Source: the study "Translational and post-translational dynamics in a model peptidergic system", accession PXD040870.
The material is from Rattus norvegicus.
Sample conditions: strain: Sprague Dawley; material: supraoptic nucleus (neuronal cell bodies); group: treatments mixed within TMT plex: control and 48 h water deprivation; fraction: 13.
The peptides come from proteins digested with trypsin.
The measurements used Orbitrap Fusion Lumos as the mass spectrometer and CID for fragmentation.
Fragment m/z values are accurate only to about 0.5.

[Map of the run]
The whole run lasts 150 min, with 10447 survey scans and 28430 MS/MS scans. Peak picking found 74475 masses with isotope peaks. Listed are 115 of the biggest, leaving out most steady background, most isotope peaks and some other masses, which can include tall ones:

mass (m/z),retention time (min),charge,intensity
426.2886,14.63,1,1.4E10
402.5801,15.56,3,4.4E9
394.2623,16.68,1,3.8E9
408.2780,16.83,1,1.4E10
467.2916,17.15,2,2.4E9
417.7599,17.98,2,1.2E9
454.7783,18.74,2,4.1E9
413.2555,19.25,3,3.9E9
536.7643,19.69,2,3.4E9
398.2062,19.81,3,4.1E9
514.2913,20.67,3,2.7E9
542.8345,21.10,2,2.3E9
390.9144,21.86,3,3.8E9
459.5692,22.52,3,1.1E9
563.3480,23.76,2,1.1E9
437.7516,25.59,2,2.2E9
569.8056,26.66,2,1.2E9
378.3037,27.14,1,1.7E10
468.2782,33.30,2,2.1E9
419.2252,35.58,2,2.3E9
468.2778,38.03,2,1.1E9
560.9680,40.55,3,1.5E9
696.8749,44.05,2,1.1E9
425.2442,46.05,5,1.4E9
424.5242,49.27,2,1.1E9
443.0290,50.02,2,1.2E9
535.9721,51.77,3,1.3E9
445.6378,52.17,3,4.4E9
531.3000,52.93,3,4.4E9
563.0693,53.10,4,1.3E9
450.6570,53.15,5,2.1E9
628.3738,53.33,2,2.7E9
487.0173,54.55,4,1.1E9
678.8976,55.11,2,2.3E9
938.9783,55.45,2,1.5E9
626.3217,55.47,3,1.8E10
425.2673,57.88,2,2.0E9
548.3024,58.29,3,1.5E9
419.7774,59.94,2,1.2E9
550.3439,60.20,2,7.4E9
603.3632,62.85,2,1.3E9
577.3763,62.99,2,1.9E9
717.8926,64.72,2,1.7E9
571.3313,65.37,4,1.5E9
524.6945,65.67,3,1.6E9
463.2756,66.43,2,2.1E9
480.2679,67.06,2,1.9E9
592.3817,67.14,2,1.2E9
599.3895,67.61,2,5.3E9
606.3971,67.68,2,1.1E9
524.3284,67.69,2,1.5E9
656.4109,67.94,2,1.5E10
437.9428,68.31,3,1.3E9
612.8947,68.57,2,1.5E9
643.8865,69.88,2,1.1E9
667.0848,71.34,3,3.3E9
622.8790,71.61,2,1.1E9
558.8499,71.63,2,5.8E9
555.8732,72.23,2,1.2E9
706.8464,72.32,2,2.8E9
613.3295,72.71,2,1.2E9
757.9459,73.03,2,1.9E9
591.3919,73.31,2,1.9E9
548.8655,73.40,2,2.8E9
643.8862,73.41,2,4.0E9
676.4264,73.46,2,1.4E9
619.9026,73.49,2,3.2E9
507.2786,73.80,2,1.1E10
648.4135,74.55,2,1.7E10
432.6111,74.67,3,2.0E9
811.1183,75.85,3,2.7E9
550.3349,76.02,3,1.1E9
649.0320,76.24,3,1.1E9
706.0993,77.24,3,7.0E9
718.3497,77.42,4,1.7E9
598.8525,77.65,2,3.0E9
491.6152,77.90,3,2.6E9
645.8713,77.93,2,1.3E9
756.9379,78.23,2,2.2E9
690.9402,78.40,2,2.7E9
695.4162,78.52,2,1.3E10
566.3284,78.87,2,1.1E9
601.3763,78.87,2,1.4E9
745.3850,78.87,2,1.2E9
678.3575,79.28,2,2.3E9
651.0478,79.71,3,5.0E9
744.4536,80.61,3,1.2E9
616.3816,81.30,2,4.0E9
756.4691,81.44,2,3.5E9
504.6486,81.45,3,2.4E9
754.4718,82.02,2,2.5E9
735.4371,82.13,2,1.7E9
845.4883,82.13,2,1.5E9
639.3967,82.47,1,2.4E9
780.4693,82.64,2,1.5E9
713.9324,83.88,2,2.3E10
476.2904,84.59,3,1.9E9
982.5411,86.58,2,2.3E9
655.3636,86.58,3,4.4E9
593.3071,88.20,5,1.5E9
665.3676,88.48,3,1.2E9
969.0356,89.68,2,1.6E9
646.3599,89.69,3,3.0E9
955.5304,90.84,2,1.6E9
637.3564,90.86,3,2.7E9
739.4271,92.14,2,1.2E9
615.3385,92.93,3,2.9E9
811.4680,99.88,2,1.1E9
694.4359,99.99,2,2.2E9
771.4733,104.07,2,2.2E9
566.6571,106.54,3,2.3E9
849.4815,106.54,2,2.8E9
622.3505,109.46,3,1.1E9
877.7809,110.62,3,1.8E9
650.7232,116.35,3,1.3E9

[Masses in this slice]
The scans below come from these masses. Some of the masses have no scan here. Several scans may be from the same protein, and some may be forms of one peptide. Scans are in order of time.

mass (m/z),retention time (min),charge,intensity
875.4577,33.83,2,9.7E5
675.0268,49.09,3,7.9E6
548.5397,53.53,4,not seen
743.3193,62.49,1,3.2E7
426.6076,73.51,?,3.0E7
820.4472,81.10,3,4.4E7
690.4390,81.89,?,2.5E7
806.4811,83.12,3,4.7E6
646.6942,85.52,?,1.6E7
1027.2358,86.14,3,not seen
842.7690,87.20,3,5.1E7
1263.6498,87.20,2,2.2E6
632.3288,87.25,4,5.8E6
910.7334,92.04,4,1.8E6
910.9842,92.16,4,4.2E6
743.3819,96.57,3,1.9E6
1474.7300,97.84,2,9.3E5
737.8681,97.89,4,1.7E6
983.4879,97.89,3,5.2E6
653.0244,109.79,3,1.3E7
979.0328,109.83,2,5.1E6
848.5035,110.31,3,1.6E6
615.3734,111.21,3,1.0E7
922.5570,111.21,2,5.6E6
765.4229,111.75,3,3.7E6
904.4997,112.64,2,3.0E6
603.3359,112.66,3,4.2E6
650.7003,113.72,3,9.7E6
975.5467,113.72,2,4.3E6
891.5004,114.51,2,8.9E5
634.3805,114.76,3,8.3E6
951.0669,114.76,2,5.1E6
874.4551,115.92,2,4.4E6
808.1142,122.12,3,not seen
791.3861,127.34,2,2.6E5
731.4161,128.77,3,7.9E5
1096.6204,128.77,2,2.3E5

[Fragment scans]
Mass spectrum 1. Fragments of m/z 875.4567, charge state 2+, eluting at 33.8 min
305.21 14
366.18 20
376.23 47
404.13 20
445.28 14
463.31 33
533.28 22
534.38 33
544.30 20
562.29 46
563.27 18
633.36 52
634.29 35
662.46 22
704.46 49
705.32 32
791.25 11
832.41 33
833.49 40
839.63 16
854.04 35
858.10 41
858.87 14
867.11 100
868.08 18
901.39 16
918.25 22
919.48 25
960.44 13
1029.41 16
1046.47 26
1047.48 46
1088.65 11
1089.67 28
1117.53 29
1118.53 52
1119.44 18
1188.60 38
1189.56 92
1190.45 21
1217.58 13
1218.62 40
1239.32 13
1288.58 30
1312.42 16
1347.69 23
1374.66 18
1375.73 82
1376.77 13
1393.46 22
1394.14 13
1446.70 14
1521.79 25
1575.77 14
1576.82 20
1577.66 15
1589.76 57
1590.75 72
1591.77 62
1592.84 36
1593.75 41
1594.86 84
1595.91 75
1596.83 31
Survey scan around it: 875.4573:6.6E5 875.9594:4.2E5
Best hit: [TMTpro]-ASVAAQQQEETQR
P(correct): 99%
Protein: RING-type E3 ubiquitin transferase (Zfp598, D3ZR64)
Explained peaks: 404.13 y3, 533.28 y4, 662.46 y5, 1046.47 y8, 1117.53 y9, 1188.60 y10, 1374.66 y12, 376.23 b1, 463.31 b2, 562.29 b3, 633.36 b4, 704.46 b5, 832.41 b6, 960.44 b7, 1088.65 b8, 1217.58 b9, 1575.77 b12, 901.39 y7-NH3, 1029.41 y8-NH3, 445.28 b2-H2O, 544.30 b3-H2O, 534.38 a3, 563.27 b3 M+1

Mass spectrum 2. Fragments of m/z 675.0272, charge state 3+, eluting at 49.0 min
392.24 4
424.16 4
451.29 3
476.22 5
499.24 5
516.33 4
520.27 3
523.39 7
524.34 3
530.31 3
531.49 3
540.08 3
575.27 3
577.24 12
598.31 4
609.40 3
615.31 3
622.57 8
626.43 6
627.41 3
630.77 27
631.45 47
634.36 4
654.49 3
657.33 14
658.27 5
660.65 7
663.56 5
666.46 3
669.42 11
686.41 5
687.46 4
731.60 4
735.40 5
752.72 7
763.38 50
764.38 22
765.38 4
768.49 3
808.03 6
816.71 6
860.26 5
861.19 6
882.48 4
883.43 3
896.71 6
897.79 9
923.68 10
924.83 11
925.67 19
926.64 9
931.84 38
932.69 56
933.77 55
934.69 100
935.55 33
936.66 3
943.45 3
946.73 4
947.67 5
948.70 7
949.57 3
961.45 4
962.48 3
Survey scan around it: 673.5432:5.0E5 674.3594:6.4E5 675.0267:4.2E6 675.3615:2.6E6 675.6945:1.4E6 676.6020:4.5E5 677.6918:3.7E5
Best hit: [TMTpro]-SQGGEPTYNVAVGRAGR
P(correct): 99%
Protein: Profilin-2 (Pfn2, Q9EPC6)
Explained peaks: 516.33 y5, 615.31 y6, 630.77 y12^2+, 392.24 b1, 520.27 b2, 577.24 b3, 634.36 b4, 763.38 b5, 961.45 b7, 924.83 b16^2+, 764.38 b5 M+1, 962.48 b7 M+1

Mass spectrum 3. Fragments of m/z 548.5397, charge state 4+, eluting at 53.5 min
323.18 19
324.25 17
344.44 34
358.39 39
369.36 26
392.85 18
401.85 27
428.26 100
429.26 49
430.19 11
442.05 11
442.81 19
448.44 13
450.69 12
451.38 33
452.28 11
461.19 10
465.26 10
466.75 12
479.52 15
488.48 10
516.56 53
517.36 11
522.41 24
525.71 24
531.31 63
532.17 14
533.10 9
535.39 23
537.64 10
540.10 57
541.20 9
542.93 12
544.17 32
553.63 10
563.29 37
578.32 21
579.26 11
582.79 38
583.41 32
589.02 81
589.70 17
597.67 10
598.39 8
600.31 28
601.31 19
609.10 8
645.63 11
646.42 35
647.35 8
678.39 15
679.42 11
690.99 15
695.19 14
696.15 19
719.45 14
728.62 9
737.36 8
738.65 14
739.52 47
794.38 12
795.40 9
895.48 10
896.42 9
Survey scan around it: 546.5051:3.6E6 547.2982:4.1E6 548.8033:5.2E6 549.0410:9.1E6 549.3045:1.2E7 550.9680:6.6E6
Best hit: [TMTpro]-C[Carbamidomethyl]LHSVGQPLTGHGDPVGR
P(correct): 99%
Protein: Phosphoenolpyruvate carboxykinase [GTP], mitochondrial (Pck2, F1LQJ7)
Explained peaks: 428.26 y4, 600.31 y6, 737.36 y7, 794.38 y8, 895.48 y9, 448.44 y9^2+, 553.63 y11^2+, 465.26 b1, 578.32 b2, 358.39 b3^2+, 401.85 b4^2+, 451.38 b5^2+, 531.31 b12^3+, 589.02 b14^3+, 369.36 y7^2+ or y11^3+, 579.26 b2 M+1

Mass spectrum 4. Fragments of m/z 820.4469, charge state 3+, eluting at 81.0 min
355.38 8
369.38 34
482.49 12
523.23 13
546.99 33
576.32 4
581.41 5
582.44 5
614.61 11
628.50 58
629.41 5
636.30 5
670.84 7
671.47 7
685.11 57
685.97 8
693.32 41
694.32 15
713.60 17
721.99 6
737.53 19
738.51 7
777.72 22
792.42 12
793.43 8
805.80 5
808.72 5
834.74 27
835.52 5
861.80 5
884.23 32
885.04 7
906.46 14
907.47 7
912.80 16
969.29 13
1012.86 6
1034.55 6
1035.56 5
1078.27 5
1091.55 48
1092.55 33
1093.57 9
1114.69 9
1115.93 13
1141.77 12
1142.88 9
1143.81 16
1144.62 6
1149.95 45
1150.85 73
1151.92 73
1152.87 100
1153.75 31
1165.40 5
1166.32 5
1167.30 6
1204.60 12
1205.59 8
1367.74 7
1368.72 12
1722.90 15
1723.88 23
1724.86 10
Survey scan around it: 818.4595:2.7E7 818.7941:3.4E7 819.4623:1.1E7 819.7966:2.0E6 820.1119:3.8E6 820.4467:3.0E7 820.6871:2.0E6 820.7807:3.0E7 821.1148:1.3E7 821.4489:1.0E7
Best hit: [TMTpro]-K[TMTpro]PEEYIGQNVGLSTC[Carbamidomethyl]R
P(correct): 99%
Protein: NmrA-like family domain-containing protein 1 (Fragments) (Nmral1, P86172)
Explained peaks: 523.23 y4, 636.30 y5, 693.32 y6, 792.42 y7, 906.46 y8, 1034.55 y9, 1091.55 y10, 1204.60 y11, 1367.74 y12, 1722.90 y15, 861.80 y15^2+, 737.53 b1, 369.38 b1^2+, 482.49 b3^2+, 546.99 b4^2+, 628.50 b5^2+, 1368.72 b6, 685.11 b6^2+, 713.60 b7^2+, 777.72 b8^2+, 834.74 b9^2+, 884.23 b10^2+, 912.80 b11^2+, 969.29 b12^2+, 1012.86 b13^2+, 694.32 y6 M+1, 738.51 b1 M+1, 793.43 y7 M+1, 907.47 y8 M+1, 1035.56 y9 M+1, 1092.55 y10 M+1, 1205.59 y11 M+1

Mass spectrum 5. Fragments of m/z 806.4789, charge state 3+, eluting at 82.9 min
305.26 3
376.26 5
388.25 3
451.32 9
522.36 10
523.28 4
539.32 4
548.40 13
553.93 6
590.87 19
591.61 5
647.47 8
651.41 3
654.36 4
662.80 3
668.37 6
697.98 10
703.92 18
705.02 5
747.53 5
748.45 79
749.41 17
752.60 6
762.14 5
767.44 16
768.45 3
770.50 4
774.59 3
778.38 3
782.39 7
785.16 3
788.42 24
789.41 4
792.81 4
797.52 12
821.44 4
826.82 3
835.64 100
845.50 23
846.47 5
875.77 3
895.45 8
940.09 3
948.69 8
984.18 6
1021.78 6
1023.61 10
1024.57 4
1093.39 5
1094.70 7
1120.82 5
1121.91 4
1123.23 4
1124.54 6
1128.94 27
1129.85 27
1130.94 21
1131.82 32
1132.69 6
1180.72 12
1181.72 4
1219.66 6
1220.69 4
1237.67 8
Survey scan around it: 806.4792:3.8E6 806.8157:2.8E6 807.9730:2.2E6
Best hit: [TMTpro]-AYENLQTIK[TMTpro]PEAK[TMTpro]
P(correct): 99%
Protein: Dual specificity protein phosphatase 12 (Dusp12, Q9JIM4)
Explained peaks: 451.32 y1, 522.36 y2, 651.41 y3, 748.45 y4, 1180.72 y5, 590.87 y5^2+, 647.47 y6^2+, 697.98 y7^2+, 762.14 y8^2+, 1021.78 y12^2+, 376.26 b1, 539.32 b2, 668.37 b3, 782.39 b4, 895.45 b5, 1023.61 b6, 1124.54 b7, 1237.67 b8, 835.64 b9^2+, 948.69 b11^2+, 984.18 b12^2+, 1219.66 b8-H2O, 523.28 y2 M+1, 749.41 y4 M+1, 1024.57 b6 M+1, 1181.72 y5 M+1

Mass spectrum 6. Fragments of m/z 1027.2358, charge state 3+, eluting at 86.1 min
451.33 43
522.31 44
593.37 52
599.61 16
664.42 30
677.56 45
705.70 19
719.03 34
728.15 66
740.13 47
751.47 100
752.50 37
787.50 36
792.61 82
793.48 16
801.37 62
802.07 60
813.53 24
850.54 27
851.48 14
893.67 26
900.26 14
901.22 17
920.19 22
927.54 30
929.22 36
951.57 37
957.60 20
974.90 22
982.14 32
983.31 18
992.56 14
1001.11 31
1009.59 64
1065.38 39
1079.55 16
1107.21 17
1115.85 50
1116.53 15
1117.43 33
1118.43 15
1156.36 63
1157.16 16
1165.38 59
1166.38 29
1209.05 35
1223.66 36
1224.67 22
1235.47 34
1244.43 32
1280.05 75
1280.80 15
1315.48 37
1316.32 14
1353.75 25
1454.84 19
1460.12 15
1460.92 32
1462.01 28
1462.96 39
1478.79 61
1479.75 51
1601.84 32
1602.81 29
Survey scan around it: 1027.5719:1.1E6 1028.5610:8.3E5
Best hit: [TMTpro]-AMK[TMTpro]EEGVTFPSAGSQTVSAAAK[TMTpro]
P(correct): 99%
Protein: Signal transducing adapter molecule 2 (Stam2, Q5XHY7)
Explained peaks: 451.33 y1, 522.31 y2, 593.37 y3, 664.42 y4, 751.47 y5, 850.54 y6, 951.57 y7, 1079.55 y8, 1223.66 y10, 1478.79 y13, 740.13 y13^2+, 813.53 y14^2+, 599.61 b5^2+, 1353.75 b7, 677.56 b7^2+, 1454.84 b8, 728.15 b8^2+, 1601.84 b9, 801.37 b9^2+, 893.67 b11^2+, 929.22 b12^2+, 957.60 b13^2+, 1001.11 b14^2+, 1065.38 b15^2+, 1115.85 b16^2+, 1165.38 b17^2+, 1209.05 b18^2+, 1244.43 b19^2+, 1280.05 b20^2+, 1315.48 b21^2+, 920.19 b12-H2O^2+, 752.50 y5 M+1, 851.48 y6 M+1, 1224.67 y10 M+1, 1479.75 y13 M+1, 1602.81 b9 M+1

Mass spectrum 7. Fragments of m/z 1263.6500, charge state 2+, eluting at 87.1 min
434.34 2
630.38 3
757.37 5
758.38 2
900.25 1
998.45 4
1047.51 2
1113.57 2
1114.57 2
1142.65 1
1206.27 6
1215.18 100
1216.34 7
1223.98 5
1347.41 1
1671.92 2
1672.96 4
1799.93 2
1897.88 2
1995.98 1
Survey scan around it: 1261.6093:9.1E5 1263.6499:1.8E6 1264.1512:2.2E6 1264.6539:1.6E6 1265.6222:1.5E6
Best hit: [TMTpro]-EPVPAWEGK[TMTpro]S[Phospho]PEQEVR
P(correct): 85%
Not ruled out: something else (confidence 15%)
Protein: Microtubule-associated protein 1A (Map1a, P34926)
Explained peaks: 757.37 y6, 1799.93 y12, 434.34 b1, 630.38 b3, 1113.57 b7, 1671.92 b10-H3PO4, 1142.65 a8, 758.38 y6 M+1

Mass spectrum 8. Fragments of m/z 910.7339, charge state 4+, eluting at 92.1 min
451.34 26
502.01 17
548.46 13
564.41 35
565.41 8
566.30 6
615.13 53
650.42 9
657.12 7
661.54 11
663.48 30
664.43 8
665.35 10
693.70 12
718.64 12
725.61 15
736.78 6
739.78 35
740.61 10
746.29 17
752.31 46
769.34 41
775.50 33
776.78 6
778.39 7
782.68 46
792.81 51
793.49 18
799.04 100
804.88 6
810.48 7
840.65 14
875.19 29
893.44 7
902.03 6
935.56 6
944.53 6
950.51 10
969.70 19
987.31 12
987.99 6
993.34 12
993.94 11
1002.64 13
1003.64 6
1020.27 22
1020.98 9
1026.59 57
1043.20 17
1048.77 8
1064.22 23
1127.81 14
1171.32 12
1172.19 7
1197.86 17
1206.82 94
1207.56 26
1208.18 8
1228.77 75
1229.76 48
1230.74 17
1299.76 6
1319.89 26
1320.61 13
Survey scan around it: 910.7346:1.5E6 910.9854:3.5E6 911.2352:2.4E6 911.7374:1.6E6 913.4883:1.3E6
Best hit: [TMTpro]-GK[TMTpro]ADDPEGATEEETGGTSAPEPLEVIK[TMTpro]
P(correct): 99%
Protein: Kelch domain containing 4 (Klhdc4, D3ZU48)
Explained peaks: 451.34 y1, 564.41 y2, 663.48 y3, 1002.64 y6, 502.01 y6^2+, 1228.77 y8, 615.13 y8^2+, 1299.76 y9, 650.42 y9^2+, 548.46 b5^2+, 661.54 b7^2+, 725.61 b9^2+, 840.65 b11^2+, 969.70 b13^2+, 1020.27 b14^2+, 1048.77 b15^2+, 1127.81 b17^2+, 1171.32 b18^2+, 1206.82 b19^2+, 1319.89 b21^2+, 775.50 y4-NH3, 565.41 y2 M+1, 664.43 y3 M+1, 1003.64 y6 M+1, 1229.76 y8 M+1

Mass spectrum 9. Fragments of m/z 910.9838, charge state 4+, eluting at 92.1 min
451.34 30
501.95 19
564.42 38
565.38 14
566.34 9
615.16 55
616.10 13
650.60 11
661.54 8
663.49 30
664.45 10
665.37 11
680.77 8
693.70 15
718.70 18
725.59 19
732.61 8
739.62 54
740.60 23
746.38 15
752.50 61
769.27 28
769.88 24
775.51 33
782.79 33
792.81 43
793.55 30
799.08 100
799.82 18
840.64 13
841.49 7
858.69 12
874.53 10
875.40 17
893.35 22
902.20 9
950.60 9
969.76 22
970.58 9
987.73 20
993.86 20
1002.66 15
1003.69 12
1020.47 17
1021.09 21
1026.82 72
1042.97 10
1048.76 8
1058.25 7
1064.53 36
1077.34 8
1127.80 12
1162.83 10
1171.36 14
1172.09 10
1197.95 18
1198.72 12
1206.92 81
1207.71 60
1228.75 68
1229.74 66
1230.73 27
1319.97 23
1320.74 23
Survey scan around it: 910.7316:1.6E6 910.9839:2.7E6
Best hit: [TMTpro]-GK[TMTpro]ADDPEGATEEETGGTSAPEPLEVIK[TMTpro] via the M+1 peak
P(correct): 99%
Protein: Kelch domain containing 4 (Klhdc4, D3ZU48)
Explained peaks: 451.34 y1, 564.42 y2, 663.49 y3, 1002.66 y6, 501.95 y6^2+, 1228.75 y8, 615.16 y8^2+, 650.60 y9^2+, 661.54 b7^2+, 725.59 b9^2+, 840.64 b11^2+, 969.76 b13^2+, 1048.76 b15^2+, 1077.34 b16^2+, 1127.80 b17^2+, 1171.36 b18^2+, 1206.92 b19^2+, 1319.97 b21^2+, 565.38 y2 M+1, 664.45 y3 M+1, 1003.69 y6 M+1, 1229.74 y8 M+1

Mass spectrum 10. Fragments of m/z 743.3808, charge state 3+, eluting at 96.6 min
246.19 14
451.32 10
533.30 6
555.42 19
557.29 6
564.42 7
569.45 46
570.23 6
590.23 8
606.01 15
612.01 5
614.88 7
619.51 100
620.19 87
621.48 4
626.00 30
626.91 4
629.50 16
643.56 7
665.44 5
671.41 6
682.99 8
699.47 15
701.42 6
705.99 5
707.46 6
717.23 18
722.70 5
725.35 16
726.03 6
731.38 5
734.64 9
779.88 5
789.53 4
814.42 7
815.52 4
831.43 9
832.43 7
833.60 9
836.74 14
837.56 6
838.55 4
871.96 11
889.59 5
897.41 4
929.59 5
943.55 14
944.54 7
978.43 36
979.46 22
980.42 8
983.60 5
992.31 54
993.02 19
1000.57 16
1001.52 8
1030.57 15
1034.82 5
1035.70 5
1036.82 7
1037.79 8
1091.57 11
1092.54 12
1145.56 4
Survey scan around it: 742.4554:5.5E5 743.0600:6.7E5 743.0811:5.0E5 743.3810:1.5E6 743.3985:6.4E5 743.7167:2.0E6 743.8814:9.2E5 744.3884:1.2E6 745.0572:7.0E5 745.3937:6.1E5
Best hit: [TMTpro]-PMPALEGHIFC[Carbamidomethyl]NPVDAR
P(correct): 99%
Protein: Xylulose kinase (Xylb, Q3MIF4)
Explained peaks: 246.19 y2, 557.29 y5, 671.41 y6, 831.43 y7, 978.43 y8, 1091.57 y9, 614.88 y10^2+, 643.56 y11^2+, 533.30 b2, 701.42 b4, 943.55 b6, 1000.57 b7, 569.45 b8^2+, 626.00 b9^2+, 836.74 b12^2+, 992.31 b15^2+, 606.01 y10-H2O^2+, 944.54 b6 M+1, 979.46 y8 M+1, 1001.52 b7 M+1

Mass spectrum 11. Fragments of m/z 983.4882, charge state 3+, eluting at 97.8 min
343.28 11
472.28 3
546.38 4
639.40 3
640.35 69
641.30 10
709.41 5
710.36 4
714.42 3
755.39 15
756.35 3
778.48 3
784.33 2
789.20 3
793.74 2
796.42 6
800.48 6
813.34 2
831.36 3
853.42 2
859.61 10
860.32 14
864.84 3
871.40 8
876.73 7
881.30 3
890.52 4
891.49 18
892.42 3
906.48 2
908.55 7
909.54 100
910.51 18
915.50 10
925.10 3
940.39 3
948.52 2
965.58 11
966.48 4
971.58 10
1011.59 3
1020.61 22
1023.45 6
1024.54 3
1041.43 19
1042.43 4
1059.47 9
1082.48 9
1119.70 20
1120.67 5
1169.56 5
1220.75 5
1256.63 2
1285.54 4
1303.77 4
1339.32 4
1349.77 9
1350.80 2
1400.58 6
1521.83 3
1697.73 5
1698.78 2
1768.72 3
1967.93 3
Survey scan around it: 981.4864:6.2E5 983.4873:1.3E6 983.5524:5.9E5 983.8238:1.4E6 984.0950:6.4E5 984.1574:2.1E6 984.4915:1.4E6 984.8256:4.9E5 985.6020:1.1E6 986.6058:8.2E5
Best hit: [TMTpro]-GAIYSIPITEDGGGGSSTPEDPAEAPR
P(correct): 99%
Protein: Brevican core protein (Bcan, P55068)
Explained peaks: 343.28 y3, 472.28 y4, 640.35 y6, 755.39 y7, 1082.48 y10, 1169.56 y11, 1256.63 y12, 714.42 y15^2+, 800.48 y17^2+, 864.84 y18^2+, 915.50 y19^2+, 1020.61 y21^2+, 546.38 b3, 709.41 b4, 796.42 b5, 909.54 b6, 1119.70 b8, 1220.75 b9, 1349.77 b10, 1521.83 b12, 890.52 b16^2+, 1967.93 b18, 1303.77 b24^2+, 1339.32 b25^2+, 906.48 y19-H2O^2+, 1011.59 y21-H2O^2+, 778.48 b5-H2O, 891.49 b6-H2O, 925.10 b17-H2O^2+, 641.30 y6 M+1, 756.35 y7 M+1, 892.42 b6-H2O M+1, 910.51 b6 M+1, 1350.80 b10 M+1

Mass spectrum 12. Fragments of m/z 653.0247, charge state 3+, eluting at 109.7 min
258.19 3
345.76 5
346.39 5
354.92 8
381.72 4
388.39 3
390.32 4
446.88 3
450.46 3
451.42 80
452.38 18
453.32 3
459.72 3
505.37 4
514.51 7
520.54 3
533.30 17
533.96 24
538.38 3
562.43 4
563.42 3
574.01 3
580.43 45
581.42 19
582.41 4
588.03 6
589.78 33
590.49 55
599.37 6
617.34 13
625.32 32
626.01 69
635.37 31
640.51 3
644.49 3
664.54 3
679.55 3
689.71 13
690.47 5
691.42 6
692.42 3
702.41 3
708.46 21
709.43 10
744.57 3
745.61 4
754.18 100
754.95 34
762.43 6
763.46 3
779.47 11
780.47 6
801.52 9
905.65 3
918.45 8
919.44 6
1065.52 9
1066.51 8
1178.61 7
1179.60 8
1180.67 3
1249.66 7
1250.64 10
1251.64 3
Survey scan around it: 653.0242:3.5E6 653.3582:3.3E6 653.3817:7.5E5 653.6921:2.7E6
Best hit: [TMTpro]-GPIDDVNYAQEK[TMTpro]
P(correct): 85%
Not ruled out: something else (confidence 15%)
Protein: Vigilin (Hdlbpl2, D4A4T3)
Explained peaks: 580.43 y2, 708.46 y3, 354.92 y3^2+, 779.47 y4, 390.32 y4^2+, 1178.61 b8, 589.78 b8^2+, 1249.66 b9, 625.32 b9^2+, 689.71 b10^2+, 754.18 b11^2+, 562.43 y2-H2O, 691.42 y3-NH3, 762.43 y4-NH3, 451.42 y1 or b6^2+, 581.42 y2 M+1, 692.42 y3-NH3 M+1, 709.43 y3 M+1, 763.46 y4-NH3 M+1, 780.47 y4 M+1

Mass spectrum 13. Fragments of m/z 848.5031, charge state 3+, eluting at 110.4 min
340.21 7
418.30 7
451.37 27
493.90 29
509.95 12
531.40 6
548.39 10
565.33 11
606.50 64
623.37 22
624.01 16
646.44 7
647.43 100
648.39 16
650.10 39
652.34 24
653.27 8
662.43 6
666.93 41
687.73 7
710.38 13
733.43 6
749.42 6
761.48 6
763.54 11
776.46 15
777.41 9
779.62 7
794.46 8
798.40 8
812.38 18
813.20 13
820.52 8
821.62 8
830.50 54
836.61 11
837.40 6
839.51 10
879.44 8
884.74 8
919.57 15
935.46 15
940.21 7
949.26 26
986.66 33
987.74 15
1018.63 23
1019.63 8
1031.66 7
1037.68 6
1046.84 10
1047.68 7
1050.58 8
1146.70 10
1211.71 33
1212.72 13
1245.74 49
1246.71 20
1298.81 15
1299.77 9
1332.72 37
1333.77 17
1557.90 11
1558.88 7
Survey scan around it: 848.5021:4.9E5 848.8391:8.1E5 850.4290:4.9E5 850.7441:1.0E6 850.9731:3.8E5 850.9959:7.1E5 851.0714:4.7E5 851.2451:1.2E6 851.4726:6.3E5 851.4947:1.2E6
Best hit: [TMTpro]-LLSN[Deamidated]SVVQVSPQPLEPVK[TMTpro]
P(correct): 95%
Protein: Coronin (Coro2a, A0A0G2QC56)
Explained peaks: 451.37 y1, 647.43 y3, 776.46 y4, 986.66 y6, 493.90 y6^2+, 1211.71 y8, 606.50 y8^2+, 1298.81 y9, 650.10 y9^2+, 763.54 y11^2+, 418.30 b1, 531.40 b2, 733.43 b4, 820.52 b5, 919.57 b6, 1018.63 b7, 509.95 b7^2+, 1146.70 b8, 1245.74 b9, 623.37 b9^2+, 1332.72 b10, 666.93 b10^2+, 1557.90 b12, 779.62 b12^2+, 884.74 b14^2+, 949.26 b15^2+, 940.21 b15-H2O^2+, 648.39 y3 M+1, 777.41 y4 M+1, 987.74 y6 M+1, 1019.63 b7 M+1, 1212.72 y8 M+1, 1246.71 b9 M+1, 1299.77 y9 M+1, 1333.77 b10 M+1, 1558.88 b12 M+1

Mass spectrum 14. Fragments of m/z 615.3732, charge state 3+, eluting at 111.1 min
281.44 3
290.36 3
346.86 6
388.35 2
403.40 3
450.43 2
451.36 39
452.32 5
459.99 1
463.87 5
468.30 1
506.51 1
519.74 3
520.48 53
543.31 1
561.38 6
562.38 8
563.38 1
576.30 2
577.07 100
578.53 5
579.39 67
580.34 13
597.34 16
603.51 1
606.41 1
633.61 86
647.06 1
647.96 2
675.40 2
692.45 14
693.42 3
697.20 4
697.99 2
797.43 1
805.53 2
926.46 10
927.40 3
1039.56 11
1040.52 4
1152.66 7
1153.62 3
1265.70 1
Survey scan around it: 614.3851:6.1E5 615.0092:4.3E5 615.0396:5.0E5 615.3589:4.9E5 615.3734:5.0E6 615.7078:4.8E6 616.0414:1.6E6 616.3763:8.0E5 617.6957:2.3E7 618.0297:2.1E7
Best hit: [TMTpro]-LDTYEILIQK[TMTpro]
P(correct): 99%
Protein: Transferrin receptor protein 1 (Tfrc, Q99376)
Explained peaks: 451.36 y1, 579.39 y2, 290.36 y2^2+, 692.45 y3, 346.86 y3^2+, 805.53 y4, 403.40 y4^2+, 797.43 b4, 926.46 b5, 463.87 b5^2+, 1039.56 b6, 520.48 b6^2+, 1152.66 b7, 577.07 b7^2+, 1265.70 b8, 633.61 b8^2+, 561.38 y2-H2O, 562.38 y2-NH3, 597.34 y7-NH3^2+ or y7-H2O^2+, 452.32 y1 M+1, 563.38 y2-NH3 M+1, 580.34 y2 M+1, 693.42 y3 M+1, 927.40 b5 M+1, 1040.52 b6 M+1, 1153.62 b7 M+1

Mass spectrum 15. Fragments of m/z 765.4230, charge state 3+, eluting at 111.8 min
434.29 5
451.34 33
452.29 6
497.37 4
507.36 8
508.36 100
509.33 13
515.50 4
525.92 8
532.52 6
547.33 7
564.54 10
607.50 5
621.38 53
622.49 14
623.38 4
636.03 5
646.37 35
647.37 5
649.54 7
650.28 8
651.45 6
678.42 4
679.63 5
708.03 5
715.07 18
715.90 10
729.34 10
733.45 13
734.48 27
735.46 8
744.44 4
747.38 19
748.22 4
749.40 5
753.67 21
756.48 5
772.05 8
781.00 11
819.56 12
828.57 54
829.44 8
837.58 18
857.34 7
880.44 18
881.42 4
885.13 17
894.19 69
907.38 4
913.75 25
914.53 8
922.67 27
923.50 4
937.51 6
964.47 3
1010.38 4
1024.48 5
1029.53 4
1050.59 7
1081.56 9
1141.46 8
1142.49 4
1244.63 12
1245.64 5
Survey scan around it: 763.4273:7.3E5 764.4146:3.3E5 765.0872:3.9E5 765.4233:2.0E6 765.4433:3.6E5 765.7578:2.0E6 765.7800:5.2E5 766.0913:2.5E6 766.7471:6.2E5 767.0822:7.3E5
Best hit: [TMTpro]-EIVSFGSGYGGN[Deamidated]SLLGK[TMTpro]
P(correct): 95%
Protein: Phosphoenolpyruvate carboxykinase [GTP], mitochondrial (Pck2, F1LQJ7)
Explained peaks: 451.34 y1, 508.36 y2, 621.38 y3, 734.48 y4, 497.37 y7^2+, 1050.59 y8, 525.92 y8^2+, 607.50 y9^2+, 636.03 y10^2+, 708.03 y12^2+, 547.33 b2, 646.37 b3, 733.45 b4, 880.44 b5, 937.51 b6, 1024.48 b7, 1081.56 b8, 1244.63 b9, 781.00 b13^2+, 837.58 b14^2+, 894.19 b15^2+, 772.05 b13-H2O^2+, 828.57 b14-H2O^2+, 885.13 b15-H2O^2+, 922.67 b16^2+ or y16-NH3^2+, 452.29 y1 M+1, 509.33 y2 M+1, 622.49 y3 M+1, 647.37 b3 M+1, 735.46 y4 M+1, 881.42 b5 M+1, 1245.64 b9 M+1

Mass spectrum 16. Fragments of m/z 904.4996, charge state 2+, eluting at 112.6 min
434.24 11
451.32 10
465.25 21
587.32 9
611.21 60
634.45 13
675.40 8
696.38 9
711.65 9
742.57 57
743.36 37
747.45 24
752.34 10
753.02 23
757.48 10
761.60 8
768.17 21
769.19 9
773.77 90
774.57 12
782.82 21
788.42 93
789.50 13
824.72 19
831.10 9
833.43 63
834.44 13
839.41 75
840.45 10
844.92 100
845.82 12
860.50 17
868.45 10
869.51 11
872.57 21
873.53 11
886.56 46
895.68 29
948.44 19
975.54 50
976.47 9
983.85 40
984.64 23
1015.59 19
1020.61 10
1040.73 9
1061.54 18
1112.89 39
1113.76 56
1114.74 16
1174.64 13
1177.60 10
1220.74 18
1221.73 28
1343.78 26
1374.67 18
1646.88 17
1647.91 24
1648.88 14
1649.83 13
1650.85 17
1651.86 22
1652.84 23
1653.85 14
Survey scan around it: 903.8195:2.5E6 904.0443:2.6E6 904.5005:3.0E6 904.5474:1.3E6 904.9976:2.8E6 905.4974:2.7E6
Best hit: [TMTpro]-ESLLLDMASLQQR
P(correct): 90%
Protein: Calsyntenin-3 (Clstn3, Q8R553)
Explained peaks: 833.43 y7, 948.44 y8, 1061.54 y9, 1174.64 y10, 1374.67 y12, 434.24 b1, 634.45 b3, 747.45 b4, 860.50 b5, 975.54 b6, 1177.60 b8, 895.68 p-H2O^2+, 834.44 y7 M+1, 976.47 b6 M+1

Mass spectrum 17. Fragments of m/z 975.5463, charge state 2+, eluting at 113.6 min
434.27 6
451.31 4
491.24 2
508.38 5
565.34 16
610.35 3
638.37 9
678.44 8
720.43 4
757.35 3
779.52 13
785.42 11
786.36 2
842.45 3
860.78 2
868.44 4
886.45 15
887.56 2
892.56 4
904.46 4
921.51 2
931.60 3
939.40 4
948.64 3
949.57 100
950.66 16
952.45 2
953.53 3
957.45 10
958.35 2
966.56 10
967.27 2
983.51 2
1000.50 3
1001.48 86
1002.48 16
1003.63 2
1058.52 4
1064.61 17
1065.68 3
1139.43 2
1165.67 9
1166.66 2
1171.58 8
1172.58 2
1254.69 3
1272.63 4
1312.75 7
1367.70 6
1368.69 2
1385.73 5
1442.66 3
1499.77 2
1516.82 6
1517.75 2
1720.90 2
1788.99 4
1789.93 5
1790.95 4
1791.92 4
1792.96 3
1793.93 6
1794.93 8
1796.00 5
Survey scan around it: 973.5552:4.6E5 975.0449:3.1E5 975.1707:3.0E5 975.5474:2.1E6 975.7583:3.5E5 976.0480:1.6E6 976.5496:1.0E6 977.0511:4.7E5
Best hit: [TMTpro]-EGFFTN[Deamidated]GLTLGGK[TMTpro]
P(correct): 99%
Protein: Profilin-2 (Pfn2, Q9EPC6)
Explained peaks: 451.31 y1, 508.38 y2, 565.34 y3, 678.44 y4, 779.52 y5, 892.56 y6, 949.57 y7, 1064.61 y8, 1165.67 y9, 1312.75 y10, 1516.82 y12, 491.24 b2, 638.37 b3, 785.42 b4, 886.45 b5, 1001.48 b6, 1058.52 b7, 1171.58 b8, 1272.63 b9, 1385.73 b10, 1442.66 b11, 931.60 y7-H2O, 868.44 b5-H2O, 983.51 b6-H2O, 1254.69 b9-H2O, 1367.70 b10-H2O, 610.35 a3, 757.35 a4, 966.56 p-H2O^2+, 786.36 b4 M+1, 887.56 b5 M+1, 950.66 y7 M+1, 1002.48 b6 M+1, 1065.68 y8 M+1, 1166.66 y9 M+1, 1172.58 b8 M+1, 1517.75 y12 M+1

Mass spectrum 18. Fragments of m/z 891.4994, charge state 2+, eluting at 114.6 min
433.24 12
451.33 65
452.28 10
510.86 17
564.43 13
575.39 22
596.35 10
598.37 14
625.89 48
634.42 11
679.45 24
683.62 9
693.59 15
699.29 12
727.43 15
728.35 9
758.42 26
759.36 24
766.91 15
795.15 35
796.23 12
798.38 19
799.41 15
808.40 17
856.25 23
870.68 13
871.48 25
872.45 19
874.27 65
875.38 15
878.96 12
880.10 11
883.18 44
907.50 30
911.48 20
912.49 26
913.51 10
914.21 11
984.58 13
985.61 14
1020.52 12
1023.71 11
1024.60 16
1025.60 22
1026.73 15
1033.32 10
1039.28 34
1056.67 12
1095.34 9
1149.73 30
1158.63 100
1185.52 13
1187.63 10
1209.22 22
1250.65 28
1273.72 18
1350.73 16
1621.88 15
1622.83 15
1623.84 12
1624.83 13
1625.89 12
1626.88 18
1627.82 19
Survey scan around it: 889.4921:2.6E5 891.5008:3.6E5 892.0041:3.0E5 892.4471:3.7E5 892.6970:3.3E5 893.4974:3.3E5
Best hit: [TMTpro]-QYMALLC[Carbamidomethyl]FK[TMTpro]
P(correct): 99%
Protein: Xylulose kinase (Xylb, Q3MIF4)
Explained peaks: 451.33 y1, 598.37 y2, 758.42 y3, 871.48 y4, 984.58 y5, 433.24 b1, 596.35 b2, 727.43 b3, 798.38 b4, 911.48 b5, 1024.60 b6, 699.29 a3, 452.28 y1 M+1, 728.35 b3 M+1

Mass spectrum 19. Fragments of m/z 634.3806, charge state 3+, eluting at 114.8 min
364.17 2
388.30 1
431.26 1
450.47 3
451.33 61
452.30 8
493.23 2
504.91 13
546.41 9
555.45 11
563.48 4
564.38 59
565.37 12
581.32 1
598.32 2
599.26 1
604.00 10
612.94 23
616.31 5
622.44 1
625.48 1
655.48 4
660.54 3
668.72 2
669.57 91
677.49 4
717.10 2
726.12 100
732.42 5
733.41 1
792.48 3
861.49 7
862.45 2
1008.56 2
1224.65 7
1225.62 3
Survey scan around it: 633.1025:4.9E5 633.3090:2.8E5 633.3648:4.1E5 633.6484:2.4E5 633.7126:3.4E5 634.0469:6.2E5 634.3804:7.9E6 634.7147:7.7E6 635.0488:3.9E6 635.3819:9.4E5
Best hit: [TMTpro]-LNSIEFTDIIK[TMTpro]
P(correct): 99%
Protein: Transferrin receptor protein 1 (Tfrc, Q99376)
Explained peaks: 451.33 y1, 564.38 y2, 677.49 y3, 792.48 y4, 732.42 b4, 861.49 b5, 1008.56 b6, 504.91 b6^2+, 555.45 b7^2+, 1224.65 b8, 612.94 b8^2+, 669.57 b9^2+, 726.12 b10^2+, 604.00 b8-H2O^2+, 717.10 b10-H2O^2+, 546.41 y2-H2O or b7-H2O^2+, 452.30 y1 M+1, 565.37 y2 M+1, 733.41 b4 M+1, 862.45 b5 M+1, 1225.62 b8 M+1

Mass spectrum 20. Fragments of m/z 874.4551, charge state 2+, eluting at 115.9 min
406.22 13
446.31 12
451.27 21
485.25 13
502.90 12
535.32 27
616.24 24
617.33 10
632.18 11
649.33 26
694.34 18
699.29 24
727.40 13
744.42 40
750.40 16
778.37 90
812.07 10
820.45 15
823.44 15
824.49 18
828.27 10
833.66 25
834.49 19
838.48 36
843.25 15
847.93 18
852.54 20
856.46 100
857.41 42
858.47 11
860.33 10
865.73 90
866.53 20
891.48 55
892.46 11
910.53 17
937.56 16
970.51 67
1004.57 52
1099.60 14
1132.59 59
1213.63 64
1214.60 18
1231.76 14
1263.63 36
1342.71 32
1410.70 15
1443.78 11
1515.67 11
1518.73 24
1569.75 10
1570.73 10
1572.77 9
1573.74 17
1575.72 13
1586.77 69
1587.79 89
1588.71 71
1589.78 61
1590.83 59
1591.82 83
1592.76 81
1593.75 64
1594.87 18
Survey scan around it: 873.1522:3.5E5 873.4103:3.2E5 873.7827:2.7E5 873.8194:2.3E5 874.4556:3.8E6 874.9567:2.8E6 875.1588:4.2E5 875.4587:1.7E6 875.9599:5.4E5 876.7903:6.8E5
Best hit: [TMTpro]-TENELLQMFYR
P(correct): 99%
Protein: Coronin (Coro2a, A0A0G2QC56)
Explained peaks: 485.25 y3, 616.24 y4, 744.42 y5, 857.41 y6, 970.51 y7, 1099.60 y8, 1213.63 y9, 1342.71 y10, 406.22 b1, 535.32 b2, 649.33 b3, 778.37 b4, 891.48 b5, 1004.57 b6, 1132.59 b7, 1263.63 b8, 1410.70 b9, 1573.74 b10, 750.40 a4, 865.73 p-H2O^2+, 617.33 y4 M+1, 858.47 y6 M+1, 892.46 b5 M+1, 1214.60 y9 M+1

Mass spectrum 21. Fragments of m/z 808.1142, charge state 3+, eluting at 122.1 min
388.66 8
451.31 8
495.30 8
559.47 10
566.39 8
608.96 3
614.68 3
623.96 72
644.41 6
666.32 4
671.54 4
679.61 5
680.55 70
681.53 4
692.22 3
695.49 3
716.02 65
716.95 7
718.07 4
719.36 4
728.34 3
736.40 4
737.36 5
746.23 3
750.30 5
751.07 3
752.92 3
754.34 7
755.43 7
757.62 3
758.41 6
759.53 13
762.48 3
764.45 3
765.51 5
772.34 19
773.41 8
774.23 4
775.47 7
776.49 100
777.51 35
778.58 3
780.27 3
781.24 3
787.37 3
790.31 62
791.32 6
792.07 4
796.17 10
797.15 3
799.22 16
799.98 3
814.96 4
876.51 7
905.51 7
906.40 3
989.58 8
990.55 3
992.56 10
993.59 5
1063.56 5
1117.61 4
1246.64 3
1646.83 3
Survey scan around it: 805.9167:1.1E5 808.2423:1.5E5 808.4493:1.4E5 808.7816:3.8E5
Best hit: [TMTpro]-AIEEELQEIASEPIDK[TMTpro]
P(correct): 99%
Protein: Matrilin 2 (Matn2, F1LXS3)
Explained peaks: 451.31 y1, 566.39 y2, 776.49 y4, 388.66 y4^2+, 905.51 y5, 992.56 y6, 1063.56 y7, 876.51 b5, 989.58 b6, 1117.61 b7, 559.47 b7^2+, 1246.64 b8, 623.96 b8^2+, 680.55 b9^2+, 716.02 b10^2+, 759.53 b11^2+, 1646.83 b12, 758.41 y4-H2O, 644.41 y9-H2O^2+, 814.96 b12-H2O^2+, 777.51 y4 M+1, 906.40 y5 M+1, 990.55 b6 M+1, 993.59 y6 M+1

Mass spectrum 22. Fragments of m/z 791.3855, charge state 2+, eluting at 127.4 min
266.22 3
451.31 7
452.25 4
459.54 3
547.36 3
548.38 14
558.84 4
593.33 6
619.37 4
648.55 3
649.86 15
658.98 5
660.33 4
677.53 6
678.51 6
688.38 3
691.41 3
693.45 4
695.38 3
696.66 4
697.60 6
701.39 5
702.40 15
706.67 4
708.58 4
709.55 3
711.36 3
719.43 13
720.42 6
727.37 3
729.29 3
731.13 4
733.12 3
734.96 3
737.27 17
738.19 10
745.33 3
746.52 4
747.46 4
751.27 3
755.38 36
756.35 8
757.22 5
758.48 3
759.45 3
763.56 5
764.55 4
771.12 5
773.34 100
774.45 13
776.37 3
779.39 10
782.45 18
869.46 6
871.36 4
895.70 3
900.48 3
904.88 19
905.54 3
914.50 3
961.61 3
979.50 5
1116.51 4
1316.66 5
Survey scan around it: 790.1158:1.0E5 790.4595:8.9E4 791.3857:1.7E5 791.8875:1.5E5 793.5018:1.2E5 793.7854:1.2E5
Best hit: [TMTpro]-FADIYMASLSC[Carbamidomethyl]
P(correct): 65%
Not ruled out: something else (confidence 35%)
Protein: 5'-nucleotidase domain containing 3 (Nt5dc3, D3ZAI6), if the peptide is right
Explained peaks: 266.22 y2, 914.50 b5, 1116.51 b7, 1316.66 b9, 782.45 p-H2O^2+

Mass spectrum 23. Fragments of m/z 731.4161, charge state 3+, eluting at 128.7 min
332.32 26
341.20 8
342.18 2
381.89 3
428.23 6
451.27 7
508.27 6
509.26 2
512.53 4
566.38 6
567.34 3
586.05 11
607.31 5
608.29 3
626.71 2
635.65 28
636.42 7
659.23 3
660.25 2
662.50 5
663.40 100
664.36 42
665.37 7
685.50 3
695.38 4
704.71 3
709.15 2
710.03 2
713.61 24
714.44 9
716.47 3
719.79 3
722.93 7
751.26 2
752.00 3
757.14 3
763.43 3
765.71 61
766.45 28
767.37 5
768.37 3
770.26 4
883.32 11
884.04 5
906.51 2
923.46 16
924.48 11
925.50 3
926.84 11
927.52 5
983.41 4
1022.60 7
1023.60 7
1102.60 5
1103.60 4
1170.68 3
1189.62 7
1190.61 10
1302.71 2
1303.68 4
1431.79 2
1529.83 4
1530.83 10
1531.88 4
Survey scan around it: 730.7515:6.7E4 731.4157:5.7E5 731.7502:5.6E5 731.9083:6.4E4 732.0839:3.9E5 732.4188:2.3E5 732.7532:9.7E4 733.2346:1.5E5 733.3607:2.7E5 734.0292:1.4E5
Best hit: NLISPELGVVFFNVPDK[TMTpro]
P(correct): 99%
Protein: Microtubule-associated protein 1A (Map1a, P34926)
Explained peaks: 451.27 y1, 566.38 y2, 663.40 y3, 332.32 y3^2+, 381.89 y4^2+, 1170.68 y7, 586.05 y7^2+, 635.65 y8^2+, 713.61 y10^2+, 883.32 y13^2+, 926.84 y14^2+, 341.20 b3, 428.23 b4, 923.46 b9, 1022.60 b10, 1529.83 b14, 765.71 b14^2+, 508.27 b5-NH3, 906.51 b9-NH3, 509.26 b5-NH3 M+1, 567.34 y2 M+1, 664.36 y3 M+1, 924.48 b9 M+1

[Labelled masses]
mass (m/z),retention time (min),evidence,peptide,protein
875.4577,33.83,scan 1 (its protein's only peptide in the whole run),[TMTpro]-ASVAAQQQEETQR,Zfp598 (rests on one peptide)
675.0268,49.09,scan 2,[TMTpro]-SQGGEPTYNVAVGRAGR,Pfn2
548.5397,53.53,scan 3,[TMTpro]-C[Carbamidomethyl]LHSVGQPLTGHGDPVGR,Pck2
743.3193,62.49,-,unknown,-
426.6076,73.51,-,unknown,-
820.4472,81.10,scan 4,[TMTpro]-K[TMTpro]PEEYIGQNVGLSTC[Carbamidomethyl]R,Nmral1
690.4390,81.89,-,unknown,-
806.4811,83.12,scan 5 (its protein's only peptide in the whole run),[TMTpro]-AYENLQTIK[TMTpro]PEAK[TMTpro],Dusp12 (rests on one peptide)
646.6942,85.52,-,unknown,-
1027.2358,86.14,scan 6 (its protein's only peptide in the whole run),[TMTpro]-AMK[TMTpro]EEGVTFPSAGSQTVSAAAK[TMTpro],Stam2 (rests on one peptide)
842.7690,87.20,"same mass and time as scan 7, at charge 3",[TMTpro]-EPVPAWEGK[TMTpro]S[Phospho]PEQEVR,Map1a
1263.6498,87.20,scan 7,[TMTpro]-EPVPAWEGK[TMTpro]S[Phospho]PEQEVR,Map1a
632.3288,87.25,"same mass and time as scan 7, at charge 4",[TMTpro]-EPVPAWEGK[TMTpro]S[Phospho]PEQEVR,Map1a
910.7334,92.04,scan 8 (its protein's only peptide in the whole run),[TMTpro]-GK[TMTpro]ADDPEGATEEETGGTSAPEPLEVIK[TMTpro],Klhdc4 (rests on one peptide)
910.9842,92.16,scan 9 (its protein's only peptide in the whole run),[TMTpro]-GK[TMTpro]ADDPEGATEEETGGTSAPEPLEVIK[TMTpro] via the M+1 peak,Klhdc4 (rests on one peptide)
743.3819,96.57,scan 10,[TMTpro]-PMPALEGHIFC[Carbamidomethyl]NPVDAR,Xylb
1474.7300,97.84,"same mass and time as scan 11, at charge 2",[TMTpro]-GAIYSIPITEDGGGGSSTPEDPAEAPR,Bcan
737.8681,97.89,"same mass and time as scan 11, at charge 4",[TMTpro]-GAIYSIPITEDGGGGSSTPEDPAEAPR,Bcan
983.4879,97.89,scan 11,[TMTpro]-GAIYSIPITEDGGGGSSTPEDPAEAPR,Bcan
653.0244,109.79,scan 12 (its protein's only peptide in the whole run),[TMTpro]-GPIDDVNYAQEK[TMTpro],Hdlbpl2 (rests on one peptide)
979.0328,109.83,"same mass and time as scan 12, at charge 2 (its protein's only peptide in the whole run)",[TMTpro]-GPIDDVNYAQEK[TMTpro],Hdlbpl2 (rests on one peptide)
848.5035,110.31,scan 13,[TMTpro]-LLSN[Deamidated]SVVQVSPQPLEPVK[TMTpro],Coro2a
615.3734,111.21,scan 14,[TMTpro]-LDTYEILIQK[TMTpro],Tfrc
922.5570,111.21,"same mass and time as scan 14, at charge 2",[TMTpro]-LDTYEILIQK[TMTpro],Tfrc
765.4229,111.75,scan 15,[TMTpro]-EIVSFGSGYGGN[Deamidated]SLLGK[TMTpro],Pck2
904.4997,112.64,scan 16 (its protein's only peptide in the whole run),[TMTpro]-ESLLLDMASLQQR,Clstn3 (rests on one peptide)
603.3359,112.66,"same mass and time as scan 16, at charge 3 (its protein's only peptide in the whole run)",[TMTpro]-ESLLLDMASLQQR,Clstn3 (rests on one peptide)
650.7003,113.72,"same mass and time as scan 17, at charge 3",[TMTpro]-EGFFTN[Deamidated]GLTLGGK[TMTpro],Pfn2
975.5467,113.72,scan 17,[TMTpro]-EGFFTN[Deamidated]GLTLGGK[TMTpro],Pfn2
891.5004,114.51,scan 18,[TMTpro]-QYMALLC[Carbamidomethyl]FK[TMTpro],Xylb
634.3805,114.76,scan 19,[TMTpro]-LNSIEFTDIIK[TMTpro],Tfrc
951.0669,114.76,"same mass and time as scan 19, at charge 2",[TMTpro]-LNSIEFTDIIK[TMTpro],Tfrc
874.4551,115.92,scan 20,[TMTpro]-TENELLQMFYR,Coro2a
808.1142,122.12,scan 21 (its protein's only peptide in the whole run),[TMTpro]-AIEEELQEIASEPIDK[TMTpro],Matn2 (rests on one peptide)
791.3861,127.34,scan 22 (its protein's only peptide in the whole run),[TMTpro]-FADIYMASLSC[Carbamidomethyl] (uncertain),"Nt5dc3, if the peptide is right (rests on one peptide)"
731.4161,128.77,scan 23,NLISPELGVVFFNVPDK[TMTpro],Map1a
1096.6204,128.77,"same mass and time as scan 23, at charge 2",NLISPELGVVFFNVPDK[TMTpro],Map1a

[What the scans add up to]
- Scans 2 and 17: 2 peptides of Profilin-2 (Pfn2, Q9EPC6). These scans cover residues 57-69 and 92-108 of its 140 residues.
- Scans 3 and 15: 2 peptides of Phosphoenolpyruvate carboxykinase [GTP], mitochondrial (Pck2, F1LQJ7). These scans cover residues 237-254 and 272-288 of its 667 residues.
- Scans 7 and 23: 2 peptides of Microtubule-associated protein 1A (Map1a, P34926). These scans cover residues 126-142 and 1634-1649 of its 2774 residues.
- Scans 10 and 18: 2 peptides of Xylulose kinase (Xylb, Q3MIF4). These scans cover residues 312-337 of its 536 residues.
- Scans 13 and 20: 2 peptides of Coronin (Coro2a, A0A0G2QC56). These scans cover residues 433-450 and 497-507 of its 543 residues.
- Scans 14 and 19: 2 peptides of Transferrin receptor protein 1 (Tfrc, Q99376). These scans cover residues 137-147 and 571-580 of its 761 residues.